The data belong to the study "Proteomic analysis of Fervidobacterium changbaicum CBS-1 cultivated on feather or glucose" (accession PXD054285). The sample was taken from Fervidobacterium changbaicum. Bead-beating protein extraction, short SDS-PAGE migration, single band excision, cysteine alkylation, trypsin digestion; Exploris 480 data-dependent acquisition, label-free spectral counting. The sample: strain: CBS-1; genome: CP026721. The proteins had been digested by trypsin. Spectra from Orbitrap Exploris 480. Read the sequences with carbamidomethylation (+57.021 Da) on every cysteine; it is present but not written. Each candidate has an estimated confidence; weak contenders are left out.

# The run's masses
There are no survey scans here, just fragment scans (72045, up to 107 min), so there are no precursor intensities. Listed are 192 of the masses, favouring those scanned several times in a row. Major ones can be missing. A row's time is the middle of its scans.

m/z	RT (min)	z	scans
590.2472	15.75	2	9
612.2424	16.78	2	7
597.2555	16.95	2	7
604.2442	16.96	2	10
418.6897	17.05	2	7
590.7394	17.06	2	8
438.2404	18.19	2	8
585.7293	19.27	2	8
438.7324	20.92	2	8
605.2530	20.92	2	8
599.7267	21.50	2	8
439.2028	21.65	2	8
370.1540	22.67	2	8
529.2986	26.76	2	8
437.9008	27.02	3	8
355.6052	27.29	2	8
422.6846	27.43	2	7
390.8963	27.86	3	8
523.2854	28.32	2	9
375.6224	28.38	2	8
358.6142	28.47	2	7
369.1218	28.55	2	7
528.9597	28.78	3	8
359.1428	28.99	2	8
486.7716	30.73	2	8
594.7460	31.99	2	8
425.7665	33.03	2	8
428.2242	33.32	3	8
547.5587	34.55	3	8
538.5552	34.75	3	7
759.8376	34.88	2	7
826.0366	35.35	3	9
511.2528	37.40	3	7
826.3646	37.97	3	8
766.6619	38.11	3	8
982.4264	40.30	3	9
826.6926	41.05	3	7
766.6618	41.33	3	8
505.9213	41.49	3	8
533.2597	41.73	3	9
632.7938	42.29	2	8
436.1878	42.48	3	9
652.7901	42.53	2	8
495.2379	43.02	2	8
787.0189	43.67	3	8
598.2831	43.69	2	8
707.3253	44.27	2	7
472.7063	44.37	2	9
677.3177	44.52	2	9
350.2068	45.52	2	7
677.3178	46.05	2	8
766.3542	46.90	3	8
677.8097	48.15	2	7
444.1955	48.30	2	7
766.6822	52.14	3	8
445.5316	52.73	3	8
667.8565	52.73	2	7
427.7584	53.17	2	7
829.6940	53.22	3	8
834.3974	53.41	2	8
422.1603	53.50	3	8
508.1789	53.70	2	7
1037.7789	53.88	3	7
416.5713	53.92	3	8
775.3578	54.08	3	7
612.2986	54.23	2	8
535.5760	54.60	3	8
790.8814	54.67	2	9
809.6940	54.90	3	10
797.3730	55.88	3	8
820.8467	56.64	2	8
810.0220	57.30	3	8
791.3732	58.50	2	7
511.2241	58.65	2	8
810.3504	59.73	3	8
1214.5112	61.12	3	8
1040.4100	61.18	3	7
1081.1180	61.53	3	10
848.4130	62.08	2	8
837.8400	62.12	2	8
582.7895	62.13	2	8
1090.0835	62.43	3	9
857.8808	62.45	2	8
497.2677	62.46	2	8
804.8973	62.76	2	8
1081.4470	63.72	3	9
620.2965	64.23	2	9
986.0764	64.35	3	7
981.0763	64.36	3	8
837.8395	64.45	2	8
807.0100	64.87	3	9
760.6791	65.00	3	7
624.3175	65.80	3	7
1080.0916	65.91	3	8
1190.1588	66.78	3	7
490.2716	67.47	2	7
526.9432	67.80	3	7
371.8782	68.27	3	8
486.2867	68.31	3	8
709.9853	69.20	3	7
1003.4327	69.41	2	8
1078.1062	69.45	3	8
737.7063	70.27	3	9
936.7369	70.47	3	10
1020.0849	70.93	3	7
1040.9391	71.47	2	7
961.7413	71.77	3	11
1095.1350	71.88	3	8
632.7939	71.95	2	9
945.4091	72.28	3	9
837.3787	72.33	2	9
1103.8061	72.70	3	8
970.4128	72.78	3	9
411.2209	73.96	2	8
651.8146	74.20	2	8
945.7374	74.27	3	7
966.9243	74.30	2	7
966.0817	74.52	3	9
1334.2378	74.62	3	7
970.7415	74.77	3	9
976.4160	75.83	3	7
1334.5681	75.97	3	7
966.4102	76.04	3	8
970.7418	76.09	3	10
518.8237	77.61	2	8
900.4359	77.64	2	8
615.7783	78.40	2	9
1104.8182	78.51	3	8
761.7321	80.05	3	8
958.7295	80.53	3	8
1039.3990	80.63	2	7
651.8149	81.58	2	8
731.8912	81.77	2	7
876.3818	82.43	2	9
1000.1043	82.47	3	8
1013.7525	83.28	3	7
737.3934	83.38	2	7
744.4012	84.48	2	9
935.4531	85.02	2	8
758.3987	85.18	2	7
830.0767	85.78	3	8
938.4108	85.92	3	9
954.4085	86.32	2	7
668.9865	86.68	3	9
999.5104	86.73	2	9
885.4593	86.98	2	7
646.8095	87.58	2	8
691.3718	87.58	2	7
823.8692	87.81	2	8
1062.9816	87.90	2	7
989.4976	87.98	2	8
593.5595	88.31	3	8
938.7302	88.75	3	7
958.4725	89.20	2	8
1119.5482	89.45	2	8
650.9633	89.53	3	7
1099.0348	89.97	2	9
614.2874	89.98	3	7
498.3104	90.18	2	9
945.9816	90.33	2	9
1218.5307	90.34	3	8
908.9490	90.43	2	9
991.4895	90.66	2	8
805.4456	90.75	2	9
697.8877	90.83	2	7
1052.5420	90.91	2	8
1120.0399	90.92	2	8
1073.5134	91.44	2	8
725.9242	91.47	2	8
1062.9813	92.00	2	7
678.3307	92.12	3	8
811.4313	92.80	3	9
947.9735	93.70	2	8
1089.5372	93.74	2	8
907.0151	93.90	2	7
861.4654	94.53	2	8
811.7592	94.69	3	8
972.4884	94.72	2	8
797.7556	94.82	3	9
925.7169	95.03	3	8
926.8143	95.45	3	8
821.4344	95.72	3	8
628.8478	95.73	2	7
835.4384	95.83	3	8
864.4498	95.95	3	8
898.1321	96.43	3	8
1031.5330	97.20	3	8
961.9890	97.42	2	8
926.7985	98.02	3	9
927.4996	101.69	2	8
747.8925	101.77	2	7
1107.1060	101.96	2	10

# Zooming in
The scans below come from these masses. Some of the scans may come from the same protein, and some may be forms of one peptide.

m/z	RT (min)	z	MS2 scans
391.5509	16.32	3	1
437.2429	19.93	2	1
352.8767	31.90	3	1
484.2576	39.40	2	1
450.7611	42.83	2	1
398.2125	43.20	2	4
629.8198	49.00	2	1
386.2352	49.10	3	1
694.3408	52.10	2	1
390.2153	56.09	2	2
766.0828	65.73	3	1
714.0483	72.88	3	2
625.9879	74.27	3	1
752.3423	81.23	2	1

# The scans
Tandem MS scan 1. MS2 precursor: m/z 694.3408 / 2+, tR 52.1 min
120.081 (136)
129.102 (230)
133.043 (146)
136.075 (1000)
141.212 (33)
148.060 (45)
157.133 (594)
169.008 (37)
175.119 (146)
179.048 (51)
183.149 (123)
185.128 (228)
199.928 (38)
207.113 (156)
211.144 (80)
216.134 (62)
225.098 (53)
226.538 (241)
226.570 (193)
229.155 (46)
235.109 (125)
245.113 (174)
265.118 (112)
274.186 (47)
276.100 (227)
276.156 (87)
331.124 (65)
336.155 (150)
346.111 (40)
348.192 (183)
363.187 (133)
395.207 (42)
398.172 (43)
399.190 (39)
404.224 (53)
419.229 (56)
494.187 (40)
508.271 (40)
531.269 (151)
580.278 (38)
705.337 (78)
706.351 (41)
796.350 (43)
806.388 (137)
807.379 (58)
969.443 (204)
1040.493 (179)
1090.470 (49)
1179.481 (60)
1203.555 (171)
Hits:
  AIYAYTNDLSKE (confidence 99%)
From: TldD/PmbA family protein (CBS1_07075, A0ABX5QSL0)
Ion assignments:
mz,ion
136.08,imm(Y)
148.06,y1
157.13,a2
185.13,b2
207.11,int. YA-CO
216.13,int. SK
235.11,int. YA
265.12,int. YT
276.16,y2
331.12,int. TND
336.16,int. AYT
348.19,b3
363.19,y3
398.17,int. YAY
419.23,b4
494.19,int. YTND
705.34,y6
806.39,y7
969.44,y8
1040.49,y9
1203.56,y10

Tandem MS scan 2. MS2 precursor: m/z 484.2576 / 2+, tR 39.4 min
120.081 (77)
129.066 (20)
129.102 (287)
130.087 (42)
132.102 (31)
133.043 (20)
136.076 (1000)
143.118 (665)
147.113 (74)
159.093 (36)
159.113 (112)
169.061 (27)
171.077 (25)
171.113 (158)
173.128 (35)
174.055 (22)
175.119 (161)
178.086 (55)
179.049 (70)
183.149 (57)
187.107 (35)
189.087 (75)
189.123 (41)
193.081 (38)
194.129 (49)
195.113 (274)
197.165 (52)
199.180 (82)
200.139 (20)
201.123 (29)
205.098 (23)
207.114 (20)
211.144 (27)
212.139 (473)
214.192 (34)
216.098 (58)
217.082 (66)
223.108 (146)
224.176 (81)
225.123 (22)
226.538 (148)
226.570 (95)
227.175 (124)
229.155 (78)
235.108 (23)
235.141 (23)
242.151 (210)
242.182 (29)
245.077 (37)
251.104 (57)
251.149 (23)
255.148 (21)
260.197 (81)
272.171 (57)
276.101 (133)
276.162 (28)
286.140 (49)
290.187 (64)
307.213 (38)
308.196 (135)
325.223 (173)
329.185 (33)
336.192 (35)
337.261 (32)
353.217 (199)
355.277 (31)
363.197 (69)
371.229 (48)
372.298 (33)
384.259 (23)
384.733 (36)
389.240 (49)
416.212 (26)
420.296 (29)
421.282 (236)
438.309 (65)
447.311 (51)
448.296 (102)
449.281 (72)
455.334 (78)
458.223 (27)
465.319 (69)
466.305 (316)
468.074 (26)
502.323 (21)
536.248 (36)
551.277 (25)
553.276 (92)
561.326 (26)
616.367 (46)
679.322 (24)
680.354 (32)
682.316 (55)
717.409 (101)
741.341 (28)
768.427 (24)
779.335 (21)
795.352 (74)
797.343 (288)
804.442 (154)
Hits:
  YSTNIELK (confidence 99%)
From: TldD/PmbA family protein (CBS1_07075, A0ABX5QSL0)
Ion assignments:
mz,ion
129.10,y1-H2O
130.09,y1-NH3
136.08,imm(Y)
147.11,y1
223.11,a2
251.10,b2
260.20,y2
371.23,y3-H2O
389.24,y3
416.21,int. STNI
458.22,int. TNIE
502.32,y4
616.37,y5
717.41,y6
804.44,y7

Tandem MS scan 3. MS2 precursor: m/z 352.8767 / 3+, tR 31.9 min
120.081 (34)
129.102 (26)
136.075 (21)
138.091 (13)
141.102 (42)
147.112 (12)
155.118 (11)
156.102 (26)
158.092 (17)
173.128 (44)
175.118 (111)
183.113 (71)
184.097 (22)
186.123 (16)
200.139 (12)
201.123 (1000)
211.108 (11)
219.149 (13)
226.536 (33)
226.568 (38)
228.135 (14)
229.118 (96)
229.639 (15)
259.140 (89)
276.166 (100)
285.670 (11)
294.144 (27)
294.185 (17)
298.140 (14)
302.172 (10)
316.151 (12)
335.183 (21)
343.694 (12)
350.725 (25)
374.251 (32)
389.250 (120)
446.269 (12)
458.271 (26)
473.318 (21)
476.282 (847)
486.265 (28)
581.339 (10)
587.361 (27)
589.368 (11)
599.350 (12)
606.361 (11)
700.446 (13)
Hits:
  ENILNVAKR (confidence 90%)
From: TldD/PmbA family protein (CBS1_07075, A0ABX5QSL0)
Ion assignments:
mz,ion
158.09,y1-NH3
175.12,y1
285.67,y5-NH3^2
294.19,y5^2
350.73,y6^2
374.25,y3
473.32,y4
587.36,y5
700.45,y6

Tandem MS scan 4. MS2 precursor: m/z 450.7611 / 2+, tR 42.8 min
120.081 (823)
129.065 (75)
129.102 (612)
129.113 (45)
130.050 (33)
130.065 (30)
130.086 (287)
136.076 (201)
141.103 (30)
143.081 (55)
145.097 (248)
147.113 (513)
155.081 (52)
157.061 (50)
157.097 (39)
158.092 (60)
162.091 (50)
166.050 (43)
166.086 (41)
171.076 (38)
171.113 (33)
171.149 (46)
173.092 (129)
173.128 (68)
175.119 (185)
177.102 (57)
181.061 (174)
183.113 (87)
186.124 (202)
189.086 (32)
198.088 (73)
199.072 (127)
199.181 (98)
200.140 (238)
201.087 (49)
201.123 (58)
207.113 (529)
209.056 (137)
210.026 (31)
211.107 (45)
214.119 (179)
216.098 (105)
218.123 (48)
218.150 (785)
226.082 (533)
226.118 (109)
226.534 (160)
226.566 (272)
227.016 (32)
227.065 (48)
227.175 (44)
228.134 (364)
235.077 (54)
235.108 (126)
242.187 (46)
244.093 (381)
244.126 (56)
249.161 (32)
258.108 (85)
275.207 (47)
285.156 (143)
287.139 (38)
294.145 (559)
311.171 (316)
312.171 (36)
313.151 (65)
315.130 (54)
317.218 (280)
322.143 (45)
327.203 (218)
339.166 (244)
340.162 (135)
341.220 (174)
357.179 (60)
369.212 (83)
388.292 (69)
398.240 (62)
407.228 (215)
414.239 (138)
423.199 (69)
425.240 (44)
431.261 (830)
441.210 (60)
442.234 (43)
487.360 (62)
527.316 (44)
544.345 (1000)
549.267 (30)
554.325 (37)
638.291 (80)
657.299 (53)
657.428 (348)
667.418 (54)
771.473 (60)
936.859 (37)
Relative to scan 3, this peptide measures about 156.10 Da lighter. Shifted by that mass: scan 3's y3 to 218.15 (y2 here), y4 to 317.22 (y3 here), y5 to 431.26 (y4 here), y6 to 544.35 (y5 here).
Hits:
  ENILNVAK (confidence 99%)
From: TldD/PmbA family protein (CBS1_07075, A0ABX5QSL0)
Ion assignments:
mz,ion
129.10,y1-H2O
130.09,y1-NH3
147.11,y1
200.14,y2-H2O
201.12,y2-NH3
216.10,a2
218.15,y2
226.08,b2-H2O
227.07,b2-NH3
244.09,b2
285.16,int. NVA
317.22,y3
327.20,int. LNV
339.17,b3-H2O
341.22,int. NIL
357.18,b3
398.24,int. LNVA
414.24,y4-NH3
431.26,y4
527.32,y5-NH3
544.35,y5
657.43,y6
771.47,y7

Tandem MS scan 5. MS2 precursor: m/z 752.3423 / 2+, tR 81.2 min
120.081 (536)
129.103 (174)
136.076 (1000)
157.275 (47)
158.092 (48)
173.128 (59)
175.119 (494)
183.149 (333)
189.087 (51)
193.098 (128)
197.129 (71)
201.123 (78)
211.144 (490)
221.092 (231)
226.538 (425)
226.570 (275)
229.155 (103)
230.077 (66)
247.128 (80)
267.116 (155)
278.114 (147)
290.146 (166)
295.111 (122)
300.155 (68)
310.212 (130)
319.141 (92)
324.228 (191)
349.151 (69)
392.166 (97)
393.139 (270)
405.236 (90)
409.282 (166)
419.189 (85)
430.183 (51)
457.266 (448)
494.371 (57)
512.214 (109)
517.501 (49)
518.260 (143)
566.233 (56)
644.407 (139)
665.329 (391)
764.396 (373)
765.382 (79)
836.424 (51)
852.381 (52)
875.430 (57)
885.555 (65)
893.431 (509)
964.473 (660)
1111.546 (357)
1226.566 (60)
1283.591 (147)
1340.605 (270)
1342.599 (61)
Hits:
  YGGDFAEVFVEDR (confidence 99%)
From: TldD/PmbA family protein (CBS1_07075, A0ABX5QSL0)
Ion assignments:
mz,ion
120.08,imm(F)
136.08,imm(Y)
158.09,y1-NH3
175.12,y1
193.10,a2
221.09,b2
230.08,int. GGD
278.11,b3
290.15,y2
300.16,int. AEV
393.14,b4
419.19,y3
518.26,y4
665.33,y5
764.40,y6
875.43,y7-H2O
893.43,y7
964.47,y8
1111.55,y9
1226.57,y10
1283.59,y11
1340.61,y12

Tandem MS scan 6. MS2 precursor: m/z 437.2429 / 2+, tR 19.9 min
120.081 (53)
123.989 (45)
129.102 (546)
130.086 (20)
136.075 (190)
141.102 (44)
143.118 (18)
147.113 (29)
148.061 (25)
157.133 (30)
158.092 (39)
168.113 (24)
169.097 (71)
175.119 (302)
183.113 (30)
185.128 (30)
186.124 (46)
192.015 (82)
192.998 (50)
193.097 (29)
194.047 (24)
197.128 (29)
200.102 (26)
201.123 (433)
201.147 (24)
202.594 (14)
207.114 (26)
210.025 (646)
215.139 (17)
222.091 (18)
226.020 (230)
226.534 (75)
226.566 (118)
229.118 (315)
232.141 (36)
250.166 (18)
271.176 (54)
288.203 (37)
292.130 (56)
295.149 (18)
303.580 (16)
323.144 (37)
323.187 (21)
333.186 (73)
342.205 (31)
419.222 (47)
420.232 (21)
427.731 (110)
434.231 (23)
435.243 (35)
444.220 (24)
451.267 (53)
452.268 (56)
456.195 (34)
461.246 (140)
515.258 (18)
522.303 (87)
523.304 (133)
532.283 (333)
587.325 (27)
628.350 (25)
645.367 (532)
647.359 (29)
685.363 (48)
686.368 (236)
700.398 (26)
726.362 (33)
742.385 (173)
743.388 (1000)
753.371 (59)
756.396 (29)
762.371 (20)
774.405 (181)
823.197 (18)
Hits:
  VELAQTGR (confidence 99%)
From: TldD/PmbA family protein (CBS1_07075, A0ABX5QSL0)
Ion assignments:
mz,ion
158.09,y1-NH3
175.12,y1
201.12,a2
229.12,b2
232.14,y2
323.19,y6^2
333.19,y3
342.21,b3
444.22,y4-NH3
461.25,y4
515.26,y5-NH3
532.28,y5
645.37,y6
756.40,y7-H2O
774.41,y7
Looks chimeric with: KGYAYIR (2+), giving b2 186.12, y2 288.20, y3 451.27, y4 522.30, y5 685.36, y6 742.39

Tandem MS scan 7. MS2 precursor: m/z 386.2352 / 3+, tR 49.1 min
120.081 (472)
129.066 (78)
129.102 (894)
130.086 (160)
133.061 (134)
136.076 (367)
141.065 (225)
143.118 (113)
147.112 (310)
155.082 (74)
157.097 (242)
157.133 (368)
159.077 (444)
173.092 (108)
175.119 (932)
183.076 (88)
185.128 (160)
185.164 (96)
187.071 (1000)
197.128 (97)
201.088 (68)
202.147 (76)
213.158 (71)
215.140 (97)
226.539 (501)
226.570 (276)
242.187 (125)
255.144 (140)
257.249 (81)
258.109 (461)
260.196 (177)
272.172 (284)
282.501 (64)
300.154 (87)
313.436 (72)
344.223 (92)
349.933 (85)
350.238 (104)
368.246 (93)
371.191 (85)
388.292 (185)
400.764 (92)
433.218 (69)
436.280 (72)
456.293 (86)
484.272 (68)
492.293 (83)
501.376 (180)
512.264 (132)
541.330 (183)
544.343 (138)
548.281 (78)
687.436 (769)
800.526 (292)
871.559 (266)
Hits:
  VGEALGEIKLK (confidence 99%)
From: TldD/PmbA family protein (CBS1_07075, A0ABX5QSL0)
Ion assignments:
mz,ion
129.10,a2
130.09,y1-NH3
147.11,y1
157.10,b2
242.19,y2-H2O
258.11,int. GEA
260.20,y2
300.15,int. LGE
344.22,y6^2
371.19,int. GEAL
388.29,y3
400.76,y7^2
436.28,y8^2
492.29,y9-NH3^2
501.38,y4
687.44,y6
800.53,y7
871.56,y8

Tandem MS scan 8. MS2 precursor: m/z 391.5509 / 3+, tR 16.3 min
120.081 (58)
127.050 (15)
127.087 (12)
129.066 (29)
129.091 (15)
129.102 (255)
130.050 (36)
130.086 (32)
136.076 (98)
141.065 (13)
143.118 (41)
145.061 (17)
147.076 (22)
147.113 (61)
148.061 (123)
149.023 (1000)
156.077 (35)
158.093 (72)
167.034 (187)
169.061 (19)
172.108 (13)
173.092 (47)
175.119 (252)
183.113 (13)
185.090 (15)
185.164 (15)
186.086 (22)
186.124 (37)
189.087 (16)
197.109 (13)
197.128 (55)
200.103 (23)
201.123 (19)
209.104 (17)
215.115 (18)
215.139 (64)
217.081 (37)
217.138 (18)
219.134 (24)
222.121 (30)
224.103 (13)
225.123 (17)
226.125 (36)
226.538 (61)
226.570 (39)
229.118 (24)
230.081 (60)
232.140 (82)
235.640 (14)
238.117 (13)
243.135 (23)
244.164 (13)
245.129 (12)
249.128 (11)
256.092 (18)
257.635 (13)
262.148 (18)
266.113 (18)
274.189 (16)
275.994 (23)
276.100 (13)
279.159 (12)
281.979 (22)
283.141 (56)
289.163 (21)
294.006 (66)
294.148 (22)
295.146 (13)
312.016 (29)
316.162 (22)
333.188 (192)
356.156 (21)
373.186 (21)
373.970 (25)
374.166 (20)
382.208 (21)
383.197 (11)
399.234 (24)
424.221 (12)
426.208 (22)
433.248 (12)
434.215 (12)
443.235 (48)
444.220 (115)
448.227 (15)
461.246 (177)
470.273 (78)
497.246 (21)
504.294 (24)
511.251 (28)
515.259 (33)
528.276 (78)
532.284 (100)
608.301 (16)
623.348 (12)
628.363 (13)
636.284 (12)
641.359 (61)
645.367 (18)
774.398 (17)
Against scan 6, this peptide measures about 299.16 Da heavier. Recurring here: that scan's y1, y2, y3, y4, y5 and y6. Shifted by that mass: that scan's b2 to 528.28 (b5 here), b3 to 641.36 (b6 here).
Hits:
  NGKVELAQTGR (confidence 99%)
From: TldD/PmbA family protein (CBS1_07075, A0ABX5QSL0)
Ion assignments:
mz,ion
158.09,y1-NH3
175.12,y1
215.12,y2-NH3
222.12,y4-H2O^2
232.14,y2
283.14,b3-NH3
316.16,y3-NH3
333.19,y3
382.21,b4-NH3
399.23,b4
443.24,y4-H2O
444.22,y4-NH3
461.25,y4
511.25,b5-NH3
515.26,y5-NH3
528.28,b5
532.28,y5
623.35,b6-H2O
641.36,b6
645.37,y6

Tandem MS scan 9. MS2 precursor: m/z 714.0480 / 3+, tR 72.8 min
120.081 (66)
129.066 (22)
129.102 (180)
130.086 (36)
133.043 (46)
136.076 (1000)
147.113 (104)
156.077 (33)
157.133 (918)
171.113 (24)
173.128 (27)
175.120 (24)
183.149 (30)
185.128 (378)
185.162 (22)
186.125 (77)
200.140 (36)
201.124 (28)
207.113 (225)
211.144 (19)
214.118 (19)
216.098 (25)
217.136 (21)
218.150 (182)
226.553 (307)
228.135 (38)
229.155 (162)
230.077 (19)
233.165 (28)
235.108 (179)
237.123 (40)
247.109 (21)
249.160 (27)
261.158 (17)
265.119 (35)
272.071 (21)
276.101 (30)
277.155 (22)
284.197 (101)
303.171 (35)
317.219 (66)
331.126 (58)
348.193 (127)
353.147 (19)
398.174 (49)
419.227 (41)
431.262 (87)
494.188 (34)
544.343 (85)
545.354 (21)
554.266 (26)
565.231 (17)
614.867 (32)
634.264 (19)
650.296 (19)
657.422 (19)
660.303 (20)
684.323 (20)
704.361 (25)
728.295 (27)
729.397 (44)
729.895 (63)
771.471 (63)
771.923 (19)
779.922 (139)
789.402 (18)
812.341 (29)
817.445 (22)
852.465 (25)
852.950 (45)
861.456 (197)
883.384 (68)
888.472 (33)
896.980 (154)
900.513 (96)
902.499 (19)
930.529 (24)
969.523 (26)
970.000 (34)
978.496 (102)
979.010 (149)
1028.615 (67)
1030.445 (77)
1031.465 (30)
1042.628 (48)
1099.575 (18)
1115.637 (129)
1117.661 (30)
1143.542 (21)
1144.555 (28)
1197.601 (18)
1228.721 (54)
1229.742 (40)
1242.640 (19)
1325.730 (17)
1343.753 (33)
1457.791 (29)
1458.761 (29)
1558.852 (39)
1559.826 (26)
Against scan 1, this peptide measures about 752.46 Da heavier. Shared peaks include that scan's b2, b3 and b4. Shifted by that mass: that scan's y1 to 900.51 (y8 here), y2 to 1028.62 (y9 here), y3 to 1115.64 (y10 here), y6 to 1457.79 (y13 here), y7 to 1558.85 (y14 here).
Hits:
  AIYAYTNDLSKENILNVAK (confidence 99%)
From: TldD/PmbA family protein (CBS1_07075, A0ABX5QSL0)
Ion assignments:
mz,ion
129.10,y1-H2O
130.09,y1-NH3
136.08,imm(Y)
147.11,y1
157.13,a2
171.11,int. VA
185.13,b2
186.13,int. NV-CO
200.14,y2-H2O
201.12,y2-NH3
207.11,int. YA-CO
214.12,int. NV
216.10,int. TN
218.15,y2
228.14,int. NI
230.08,int. ND
235.11,int. YA
237.12,int. YT-CO
247.11,int. YT-H2O
249.16,int. IY-CO
265.12,int. YT
277.16,int. IY
317.22,y3
331.13,int. TND
348.19,b3
419.23,b4
431.26,y4
494.19,int. YTND
544.34,y5
614.87,y11^2
657.42,y6
729.40,y13^2
729.90,y13^2 iso1
771.47,y7
779.92,y14^2
852.47,y15-H2O^2
852.95,y15-NH3^2
861.46,y15^2
888.47,y16-NH3^2
896.98,y16^2
900.51,y8
970.00,y17-NH3^2
978.50,y17^2
1028.62,y9
1115.64,y10
1228.72,y11
1325.73,y12-H2O
1343.75,y12
1457.79,y13
1558.85,y14

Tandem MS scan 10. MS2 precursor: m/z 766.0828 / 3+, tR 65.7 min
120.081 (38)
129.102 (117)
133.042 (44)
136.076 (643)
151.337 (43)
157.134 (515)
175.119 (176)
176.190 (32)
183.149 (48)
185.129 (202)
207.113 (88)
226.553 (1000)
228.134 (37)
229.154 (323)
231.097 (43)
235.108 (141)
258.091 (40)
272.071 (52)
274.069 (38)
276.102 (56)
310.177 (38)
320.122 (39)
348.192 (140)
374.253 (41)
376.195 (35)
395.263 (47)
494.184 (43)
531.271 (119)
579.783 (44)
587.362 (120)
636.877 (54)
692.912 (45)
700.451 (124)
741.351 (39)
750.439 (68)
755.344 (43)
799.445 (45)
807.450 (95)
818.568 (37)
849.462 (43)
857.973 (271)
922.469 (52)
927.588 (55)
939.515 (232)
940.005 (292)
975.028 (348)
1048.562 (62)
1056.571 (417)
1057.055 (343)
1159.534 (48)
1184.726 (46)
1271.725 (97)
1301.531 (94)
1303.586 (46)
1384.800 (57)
Against scan 9, this peptide measures about 156.10 Da heavier. Shared peaks include that scan's b2 and b3. Shifted by that mass: scan 9's y2 to 374.25 (y3 here), y4 to 587.36 (y5 here), y5 to 700.45 (y6 here), y7 to 927.59 (y8 here), y9 to 1184.73 (y10 here).
Hits:
  AIYAYTNDLSKENILNVAKR (confidence 99%)
From: TldD/PmbA family protein (CBS1_07075, A0ABX5QSL0)
Ion assignments:
mz,ion
136.08,imm(Y)
157.13,a2
175.12,y1
185.13,b2
207.11,int. YA-CO
228.13,int. NI
235.11,int. YA
348.19,b3
374.25,y3
587.36,y5
692.91,y12^2
700.45,y6
750.44,y13^2
807.45,y14^2
849.46,y15-NH3^2
857.97,y15^2
927.59,y8
939.52,y16^2
975.03,y17^2
1056.57,y18^2
1184.73,y10
1271.73,y11
1384.80,y12

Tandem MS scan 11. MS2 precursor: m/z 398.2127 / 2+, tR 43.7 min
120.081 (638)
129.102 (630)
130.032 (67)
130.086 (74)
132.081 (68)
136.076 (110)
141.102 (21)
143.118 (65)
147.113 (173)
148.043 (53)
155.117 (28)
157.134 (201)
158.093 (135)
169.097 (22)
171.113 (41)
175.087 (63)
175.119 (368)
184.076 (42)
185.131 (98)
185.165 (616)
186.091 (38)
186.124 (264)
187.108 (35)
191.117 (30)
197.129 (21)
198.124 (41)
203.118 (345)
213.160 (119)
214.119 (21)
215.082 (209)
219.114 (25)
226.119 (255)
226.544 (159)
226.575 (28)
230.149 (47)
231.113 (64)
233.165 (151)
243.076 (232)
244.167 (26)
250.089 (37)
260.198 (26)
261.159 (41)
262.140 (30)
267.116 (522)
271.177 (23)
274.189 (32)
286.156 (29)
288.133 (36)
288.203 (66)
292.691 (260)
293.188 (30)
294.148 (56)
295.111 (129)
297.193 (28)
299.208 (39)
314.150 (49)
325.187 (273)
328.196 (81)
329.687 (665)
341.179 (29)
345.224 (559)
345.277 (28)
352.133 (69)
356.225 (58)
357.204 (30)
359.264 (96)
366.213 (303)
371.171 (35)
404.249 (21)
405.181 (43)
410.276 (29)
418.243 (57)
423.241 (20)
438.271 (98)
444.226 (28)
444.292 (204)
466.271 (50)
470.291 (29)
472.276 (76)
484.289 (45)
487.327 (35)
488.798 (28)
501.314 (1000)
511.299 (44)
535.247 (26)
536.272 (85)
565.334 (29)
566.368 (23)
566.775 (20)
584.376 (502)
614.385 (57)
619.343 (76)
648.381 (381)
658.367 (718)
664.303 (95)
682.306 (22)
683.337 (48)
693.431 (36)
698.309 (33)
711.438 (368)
Hits:
  M(+15.99)FGVGIR (confidence 99%)
From: TldD/PmbA family protein (CBS1_07075, A0ABX5QSL0)
Ion assignments:
mz,ion
120.08,imm(F)
158.09,y1-NH3
175.12,y1
214.12,int. GVG
231.11,b2-CH4SO
267.12,a2
271.18,y2-NH3
288.13,b3-CH4SO
288.20,y2
295.11,b2
328.20,y3-NH3
345.22,y3
352.13,b3
366.21,parent-CH4SO^2
444.23,b5-CH4SO
444.29,y4
484.29,y5-NH3
501.31,y5
648.38,y6

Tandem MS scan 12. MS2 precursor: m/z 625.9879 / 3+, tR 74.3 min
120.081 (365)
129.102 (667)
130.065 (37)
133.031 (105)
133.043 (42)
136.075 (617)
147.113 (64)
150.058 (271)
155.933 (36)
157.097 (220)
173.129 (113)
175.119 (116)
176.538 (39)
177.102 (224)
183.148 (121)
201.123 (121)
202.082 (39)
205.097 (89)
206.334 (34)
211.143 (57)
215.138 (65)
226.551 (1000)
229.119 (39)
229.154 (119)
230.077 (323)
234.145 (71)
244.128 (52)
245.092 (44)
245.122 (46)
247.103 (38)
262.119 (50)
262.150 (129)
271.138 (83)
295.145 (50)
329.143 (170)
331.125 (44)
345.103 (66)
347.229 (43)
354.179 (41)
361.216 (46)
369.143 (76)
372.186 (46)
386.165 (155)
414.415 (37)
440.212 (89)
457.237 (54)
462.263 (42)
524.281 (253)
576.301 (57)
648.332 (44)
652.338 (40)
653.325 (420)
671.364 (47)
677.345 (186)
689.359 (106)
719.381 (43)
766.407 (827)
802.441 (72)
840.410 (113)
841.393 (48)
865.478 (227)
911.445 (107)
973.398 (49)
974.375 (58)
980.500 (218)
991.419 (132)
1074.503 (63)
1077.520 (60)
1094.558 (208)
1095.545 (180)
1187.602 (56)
Hits:
  GFLGDKAIYAYTNDLSK (confidence 98%)
From: TldD/PmbA family protein (CBS1_07075, A0ABX5QSL0)
Ion assignments:
mz,ion
120.08,imm(F)
129.10,y1-H2O
136.08,imm(Y)
147.11,y1
177.10,a2
205.10,b2
234.15,y2
331.13,int. TND
347.23,y3
372.19,int. GDKA
462.26,y4
576.30,y5
677.35,y6
689.36,b7
802.44,b8
840.41,y7
911.45,y8
1074.50,y9
1187.60,y10
Looks chimeric with: GVNDVLEYVSR (2+), giving b2 157.10, y1 175.12, y2 262.15, b3 271.14, y3 361.22, b4 386.17, y4 524.28, y5 653.33, y6 766.41, y7 865.48, y8 980.50

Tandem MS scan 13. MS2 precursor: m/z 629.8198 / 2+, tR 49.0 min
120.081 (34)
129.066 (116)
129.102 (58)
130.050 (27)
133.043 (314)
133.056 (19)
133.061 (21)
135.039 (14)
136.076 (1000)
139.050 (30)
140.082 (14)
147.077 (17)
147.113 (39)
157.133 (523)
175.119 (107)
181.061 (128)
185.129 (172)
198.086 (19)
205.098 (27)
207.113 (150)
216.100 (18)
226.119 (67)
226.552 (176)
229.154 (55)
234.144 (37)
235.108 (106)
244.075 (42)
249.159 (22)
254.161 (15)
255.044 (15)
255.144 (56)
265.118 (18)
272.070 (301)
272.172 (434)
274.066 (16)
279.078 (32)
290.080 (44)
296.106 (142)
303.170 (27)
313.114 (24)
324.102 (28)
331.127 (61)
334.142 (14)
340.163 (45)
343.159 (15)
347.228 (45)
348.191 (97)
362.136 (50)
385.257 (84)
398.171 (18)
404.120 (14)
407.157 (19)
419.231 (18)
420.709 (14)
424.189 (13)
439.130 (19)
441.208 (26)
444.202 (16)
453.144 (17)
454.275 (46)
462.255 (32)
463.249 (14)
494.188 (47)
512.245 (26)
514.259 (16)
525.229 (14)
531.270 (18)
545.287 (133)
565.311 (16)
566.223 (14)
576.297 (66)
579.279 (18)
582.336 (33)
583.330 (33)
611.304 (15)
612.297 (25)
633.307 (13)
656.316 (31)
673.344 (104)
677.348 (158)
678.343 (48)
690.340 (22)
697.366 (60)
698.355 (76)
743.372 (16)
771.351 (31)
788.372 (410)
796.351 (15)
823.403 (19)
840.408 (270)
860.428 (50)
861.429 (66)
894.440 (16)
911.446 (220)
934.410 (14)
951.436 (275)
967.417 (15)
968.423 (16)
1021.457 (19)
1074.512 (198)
Against scan 1, this peptide measures about 129.04 Da lighter. The peaks in common include that scan's b2, b3 and b4. Moved by the same mass: scan 1's y2 to 147.11 (y1 here), y3 to 234.14 (y2 here), y6 to 576.30 (y5 here), y7 to 677.35 (y6 here), y8 to 840.41 (y7 here).
Hits:
  AIYAYTNDLSK (confidence 99%)
From: TldD/PmbA family protein (CBS1_07075, A0ABX5QSL0)
Ion assignments:
mz,ion
129.10,y1-H2O
136.08,imm(Y)
147.11,y1
157.13,a2
185.13,b2
234.14,y2
313.11,int. TND-H2O
331.13,int. TND
343.16,int. NDL
347.23,y3
348.19,b3
398.17,int. YAY
419.23,b4
420.71,y7^2
462.26,y4
494.19,int. YTND
576.30,y5
677.35,y6
840.41,y7
911.45,y8
1074.51,y9

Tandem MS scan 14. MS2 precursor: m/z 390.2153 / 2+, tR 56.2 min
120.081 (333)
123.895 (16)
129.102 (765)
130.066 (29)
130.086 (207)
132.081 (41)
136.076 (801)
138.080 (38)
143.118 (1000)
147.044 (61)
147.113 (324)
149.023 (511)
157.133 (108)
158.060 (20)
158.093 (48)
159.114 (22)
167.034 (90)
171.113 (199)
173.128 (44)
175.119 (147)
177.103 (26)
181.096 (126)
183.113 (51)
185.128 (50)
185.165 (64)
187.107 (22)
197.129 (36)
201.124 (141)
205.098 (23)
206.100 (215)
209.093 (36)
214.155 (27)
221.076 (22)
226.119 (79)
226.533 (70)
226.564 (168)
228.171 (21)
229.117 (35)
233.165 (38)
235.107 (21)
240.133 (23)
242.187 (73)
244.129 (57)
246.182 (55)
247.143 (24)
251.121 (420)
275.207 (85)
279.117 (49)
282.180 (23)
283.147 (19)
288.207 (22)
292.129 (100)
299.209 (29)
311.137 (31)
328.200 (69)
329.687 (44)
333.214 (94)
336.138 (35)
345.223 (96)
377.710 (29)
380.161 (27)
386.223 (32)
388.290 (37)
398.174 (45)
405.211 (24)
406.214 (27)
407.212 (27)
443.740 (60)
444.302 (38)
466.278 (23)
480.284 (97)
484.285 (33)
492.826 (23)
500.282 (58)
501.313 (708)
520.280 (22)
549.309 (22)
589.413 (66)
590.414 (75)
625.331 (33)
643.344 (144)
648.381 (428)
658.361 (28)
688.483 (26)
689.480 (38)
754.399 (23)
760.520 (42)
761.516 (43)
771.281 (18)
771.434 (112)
Compared with scan 11, this peptide measures about 15.99 Da lighter. Recurring here: scan 11's y1, y2, y3, y4, y5 and y6. Moved by the same mass: scan 11's b2 to 279.12, b3 to 336.14.
Hits:
  MFGVGIR (confidence 99%)
From: TldD/PmbA family protein (CBS1_07075, A0ABX5QSL0)
Ion assignments:
mz,ion
120.08,imm(F)
158.09,y1-NH3
175.12,y1
251.12,a2
279.12,b2
288.21,y2
328.20,y3-NH3
336.14,b3
345.22,y3
444.30,y4
484.29,y5-NH3
501.31,y5
648.38,y6

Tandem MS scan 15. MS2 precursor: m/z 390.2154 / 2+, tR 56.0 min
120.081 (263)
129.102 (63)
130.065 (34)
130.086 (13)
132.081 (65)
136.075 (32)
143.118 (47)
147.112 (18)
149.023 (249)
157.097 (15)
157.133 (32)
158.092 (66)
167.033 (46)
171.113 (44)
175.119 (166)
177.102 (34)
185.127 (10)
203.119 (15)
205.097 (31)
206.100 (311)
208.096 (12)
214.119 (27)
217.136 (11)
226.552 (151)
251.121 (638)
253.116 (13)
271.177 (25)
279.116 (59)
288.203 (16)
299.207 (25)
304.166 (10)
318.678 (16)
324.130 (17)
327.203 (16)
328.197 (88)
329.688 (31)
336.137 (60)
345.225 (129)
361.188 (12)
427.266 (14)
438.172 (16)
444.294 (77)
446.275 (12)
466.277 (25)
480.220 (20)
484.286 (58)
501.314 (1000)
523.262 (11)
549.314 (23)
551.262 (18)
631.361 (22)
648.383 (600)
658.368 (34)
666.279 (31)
Same precursor as scan 14 and at about the same time. Recurring here: scan 14's b2, b3, y1, y2, y3, y4, y5 and y6.
Hits:
  MFGVGIR (confidence 99%)
From: TldD/PmbA family protein (CBS1_07075, A0ABX5QSL0)
Ion assignments:
mz,ion
120.08,imm(F)
129.10,int. GV-CO
143.12,int. GI-CO
157.10,int. GV
158.09,y1-NH3
171.11,int. GI
175.12,y1
177.10,int. FG-CO
205.10,int. FG
214.12,int. GVG
251.12,a2
271.18,y2-NH3
279.12,b2
288.20,y2
304.17,int. FGV
327.20,int. GVGI
328.20,y3-NH3
336.14,b3
345.23,y3
361.19,int. FGVG
427.27,y4-NH3
444.29,y4
484.29,y5-NH3
501.31,y5
631.36,y6-NH3
648.38,y6

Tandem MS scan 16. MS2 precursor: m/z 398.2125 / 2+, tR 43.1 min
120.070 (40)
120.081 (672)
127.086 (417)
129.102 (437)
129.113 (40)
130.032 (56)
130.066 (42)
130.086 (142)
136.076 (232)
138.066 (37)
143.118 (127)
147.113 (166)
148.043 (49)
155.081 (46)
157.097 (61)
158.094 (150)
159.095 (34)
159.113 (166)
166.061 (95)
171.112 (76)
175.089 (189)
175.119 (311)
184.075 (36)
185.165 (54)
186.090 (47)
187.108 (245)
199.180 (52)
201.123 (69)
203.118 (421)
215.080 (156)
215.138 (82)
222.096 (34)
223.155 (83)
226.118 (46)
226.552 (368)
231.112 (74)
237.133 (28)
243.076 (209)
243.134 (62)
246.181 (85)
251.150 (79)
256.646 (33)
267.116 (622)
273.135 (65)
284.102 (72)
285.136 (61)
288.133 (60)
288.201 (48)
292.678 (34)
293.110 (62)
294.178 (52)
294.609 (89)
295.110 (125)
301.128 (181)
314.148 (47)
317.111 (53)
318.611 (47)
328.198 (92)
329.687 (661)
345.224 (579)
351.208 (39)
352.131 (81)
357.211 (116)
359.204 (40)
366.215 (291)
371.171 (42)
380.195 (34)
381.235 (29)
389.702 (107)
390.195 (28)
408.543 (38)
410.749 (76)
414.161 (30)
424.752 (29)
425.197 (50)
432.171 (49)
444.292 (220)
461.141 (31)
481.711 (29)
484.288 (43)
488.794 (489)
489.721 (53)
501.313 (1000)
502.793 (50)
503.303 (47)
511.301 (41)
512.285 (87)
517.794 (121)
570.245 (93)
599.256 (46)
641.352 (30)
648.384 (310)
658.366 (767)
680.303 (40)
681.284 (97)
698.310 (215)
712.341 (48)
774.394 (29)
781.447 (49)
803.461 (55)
Same precursor as scan 11. The peaks in common include scan 11's b2, b3, y1, y2, y3, y4, y5 and y6.
Hits:
  M(+15.99)FGVGIR (confidence 99%)
From: TldD/PmbA family protein (CBS1_07075, A0ABX5QSL0)
Ion assignments:
mz,ion
120.08,imm(F)
129.11,imm(R)
158.09,y1-NH3
175.12,y1
231.11,b2-CH4SO
267.12,a2
288.13,b3-CH4SO
288.20,y2
295.11,b2
328.20,y3-NH3
345.22,y3
352.13,b3
366.22,parent-CH4SO^2
389.70,parent-NH3^2
444.29,y4
484.29,y5-NH3
501.31,y5
648.38,y6

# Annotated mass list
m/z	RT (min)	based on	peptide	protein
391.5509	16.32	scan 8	NGKVELAQTGR	TldD/PmbA family protein (A0ABX5QSL0)
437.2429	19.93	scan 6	VELAQTGR	TldD/PmbA family protein (A0ABX5QSL0)
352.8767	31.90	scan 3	ENILNVAKR	TldD/PmbA family protein (A0ABX5QSL0)
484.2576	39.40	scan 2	YSTNIELK	TldD/PmbA family protein (A0ABX5QSL0)
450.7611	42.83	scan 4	ENILNVAK	TldD/PmbA family protein (A0ABX5QSL0)
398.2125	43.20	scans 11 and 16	M(+15.99)FGVGIR	TldD/PmbA family protein (A0ABX5QSL0)
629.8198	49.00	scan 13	AIYAYTNDLSK	TldD/PmbA family protein (A0ABX5QSL0)
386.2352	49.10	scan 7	VGEALGEIKLK	TldD/PmbA family protein (A0ABX5QSL0)
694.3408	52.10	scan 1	AIYAYTNDLSKE	TldD/PmbA family protein (A0ABX5QSL0)
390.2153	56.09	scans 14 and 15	MFGVGIR	TldD/PmbA family protein (A0ABX5QSL0)
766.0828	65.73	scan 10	AIYAYTNDLSKENILNVAKR	TldD/PmbA family protein (A0ABX5QSL0)
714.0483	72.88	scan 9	AIYAYTNDLSKENILNVAK	TldD/PmbA family protein (A0ABX5QSL0)
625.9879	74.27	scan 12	GFLGDKAIYAYTNDLSK	TldD/PmbA family protein (A0ABX5QSL0)
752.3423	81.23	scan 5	YGGDFAEVFVEDR	TldD/PmbA family protein (A0ABX5QSL0)

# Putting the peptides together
- Scans 1, 2, 3, 4, 5, 6, 7, 8, 9, 10, 11, 12, 13, 14, 15 and 16: 13 peptides of TldD/PmbA family protein (CBS1_07075, A0ABX5QSL0). These scans cover residues 20-95 of its 465 residues.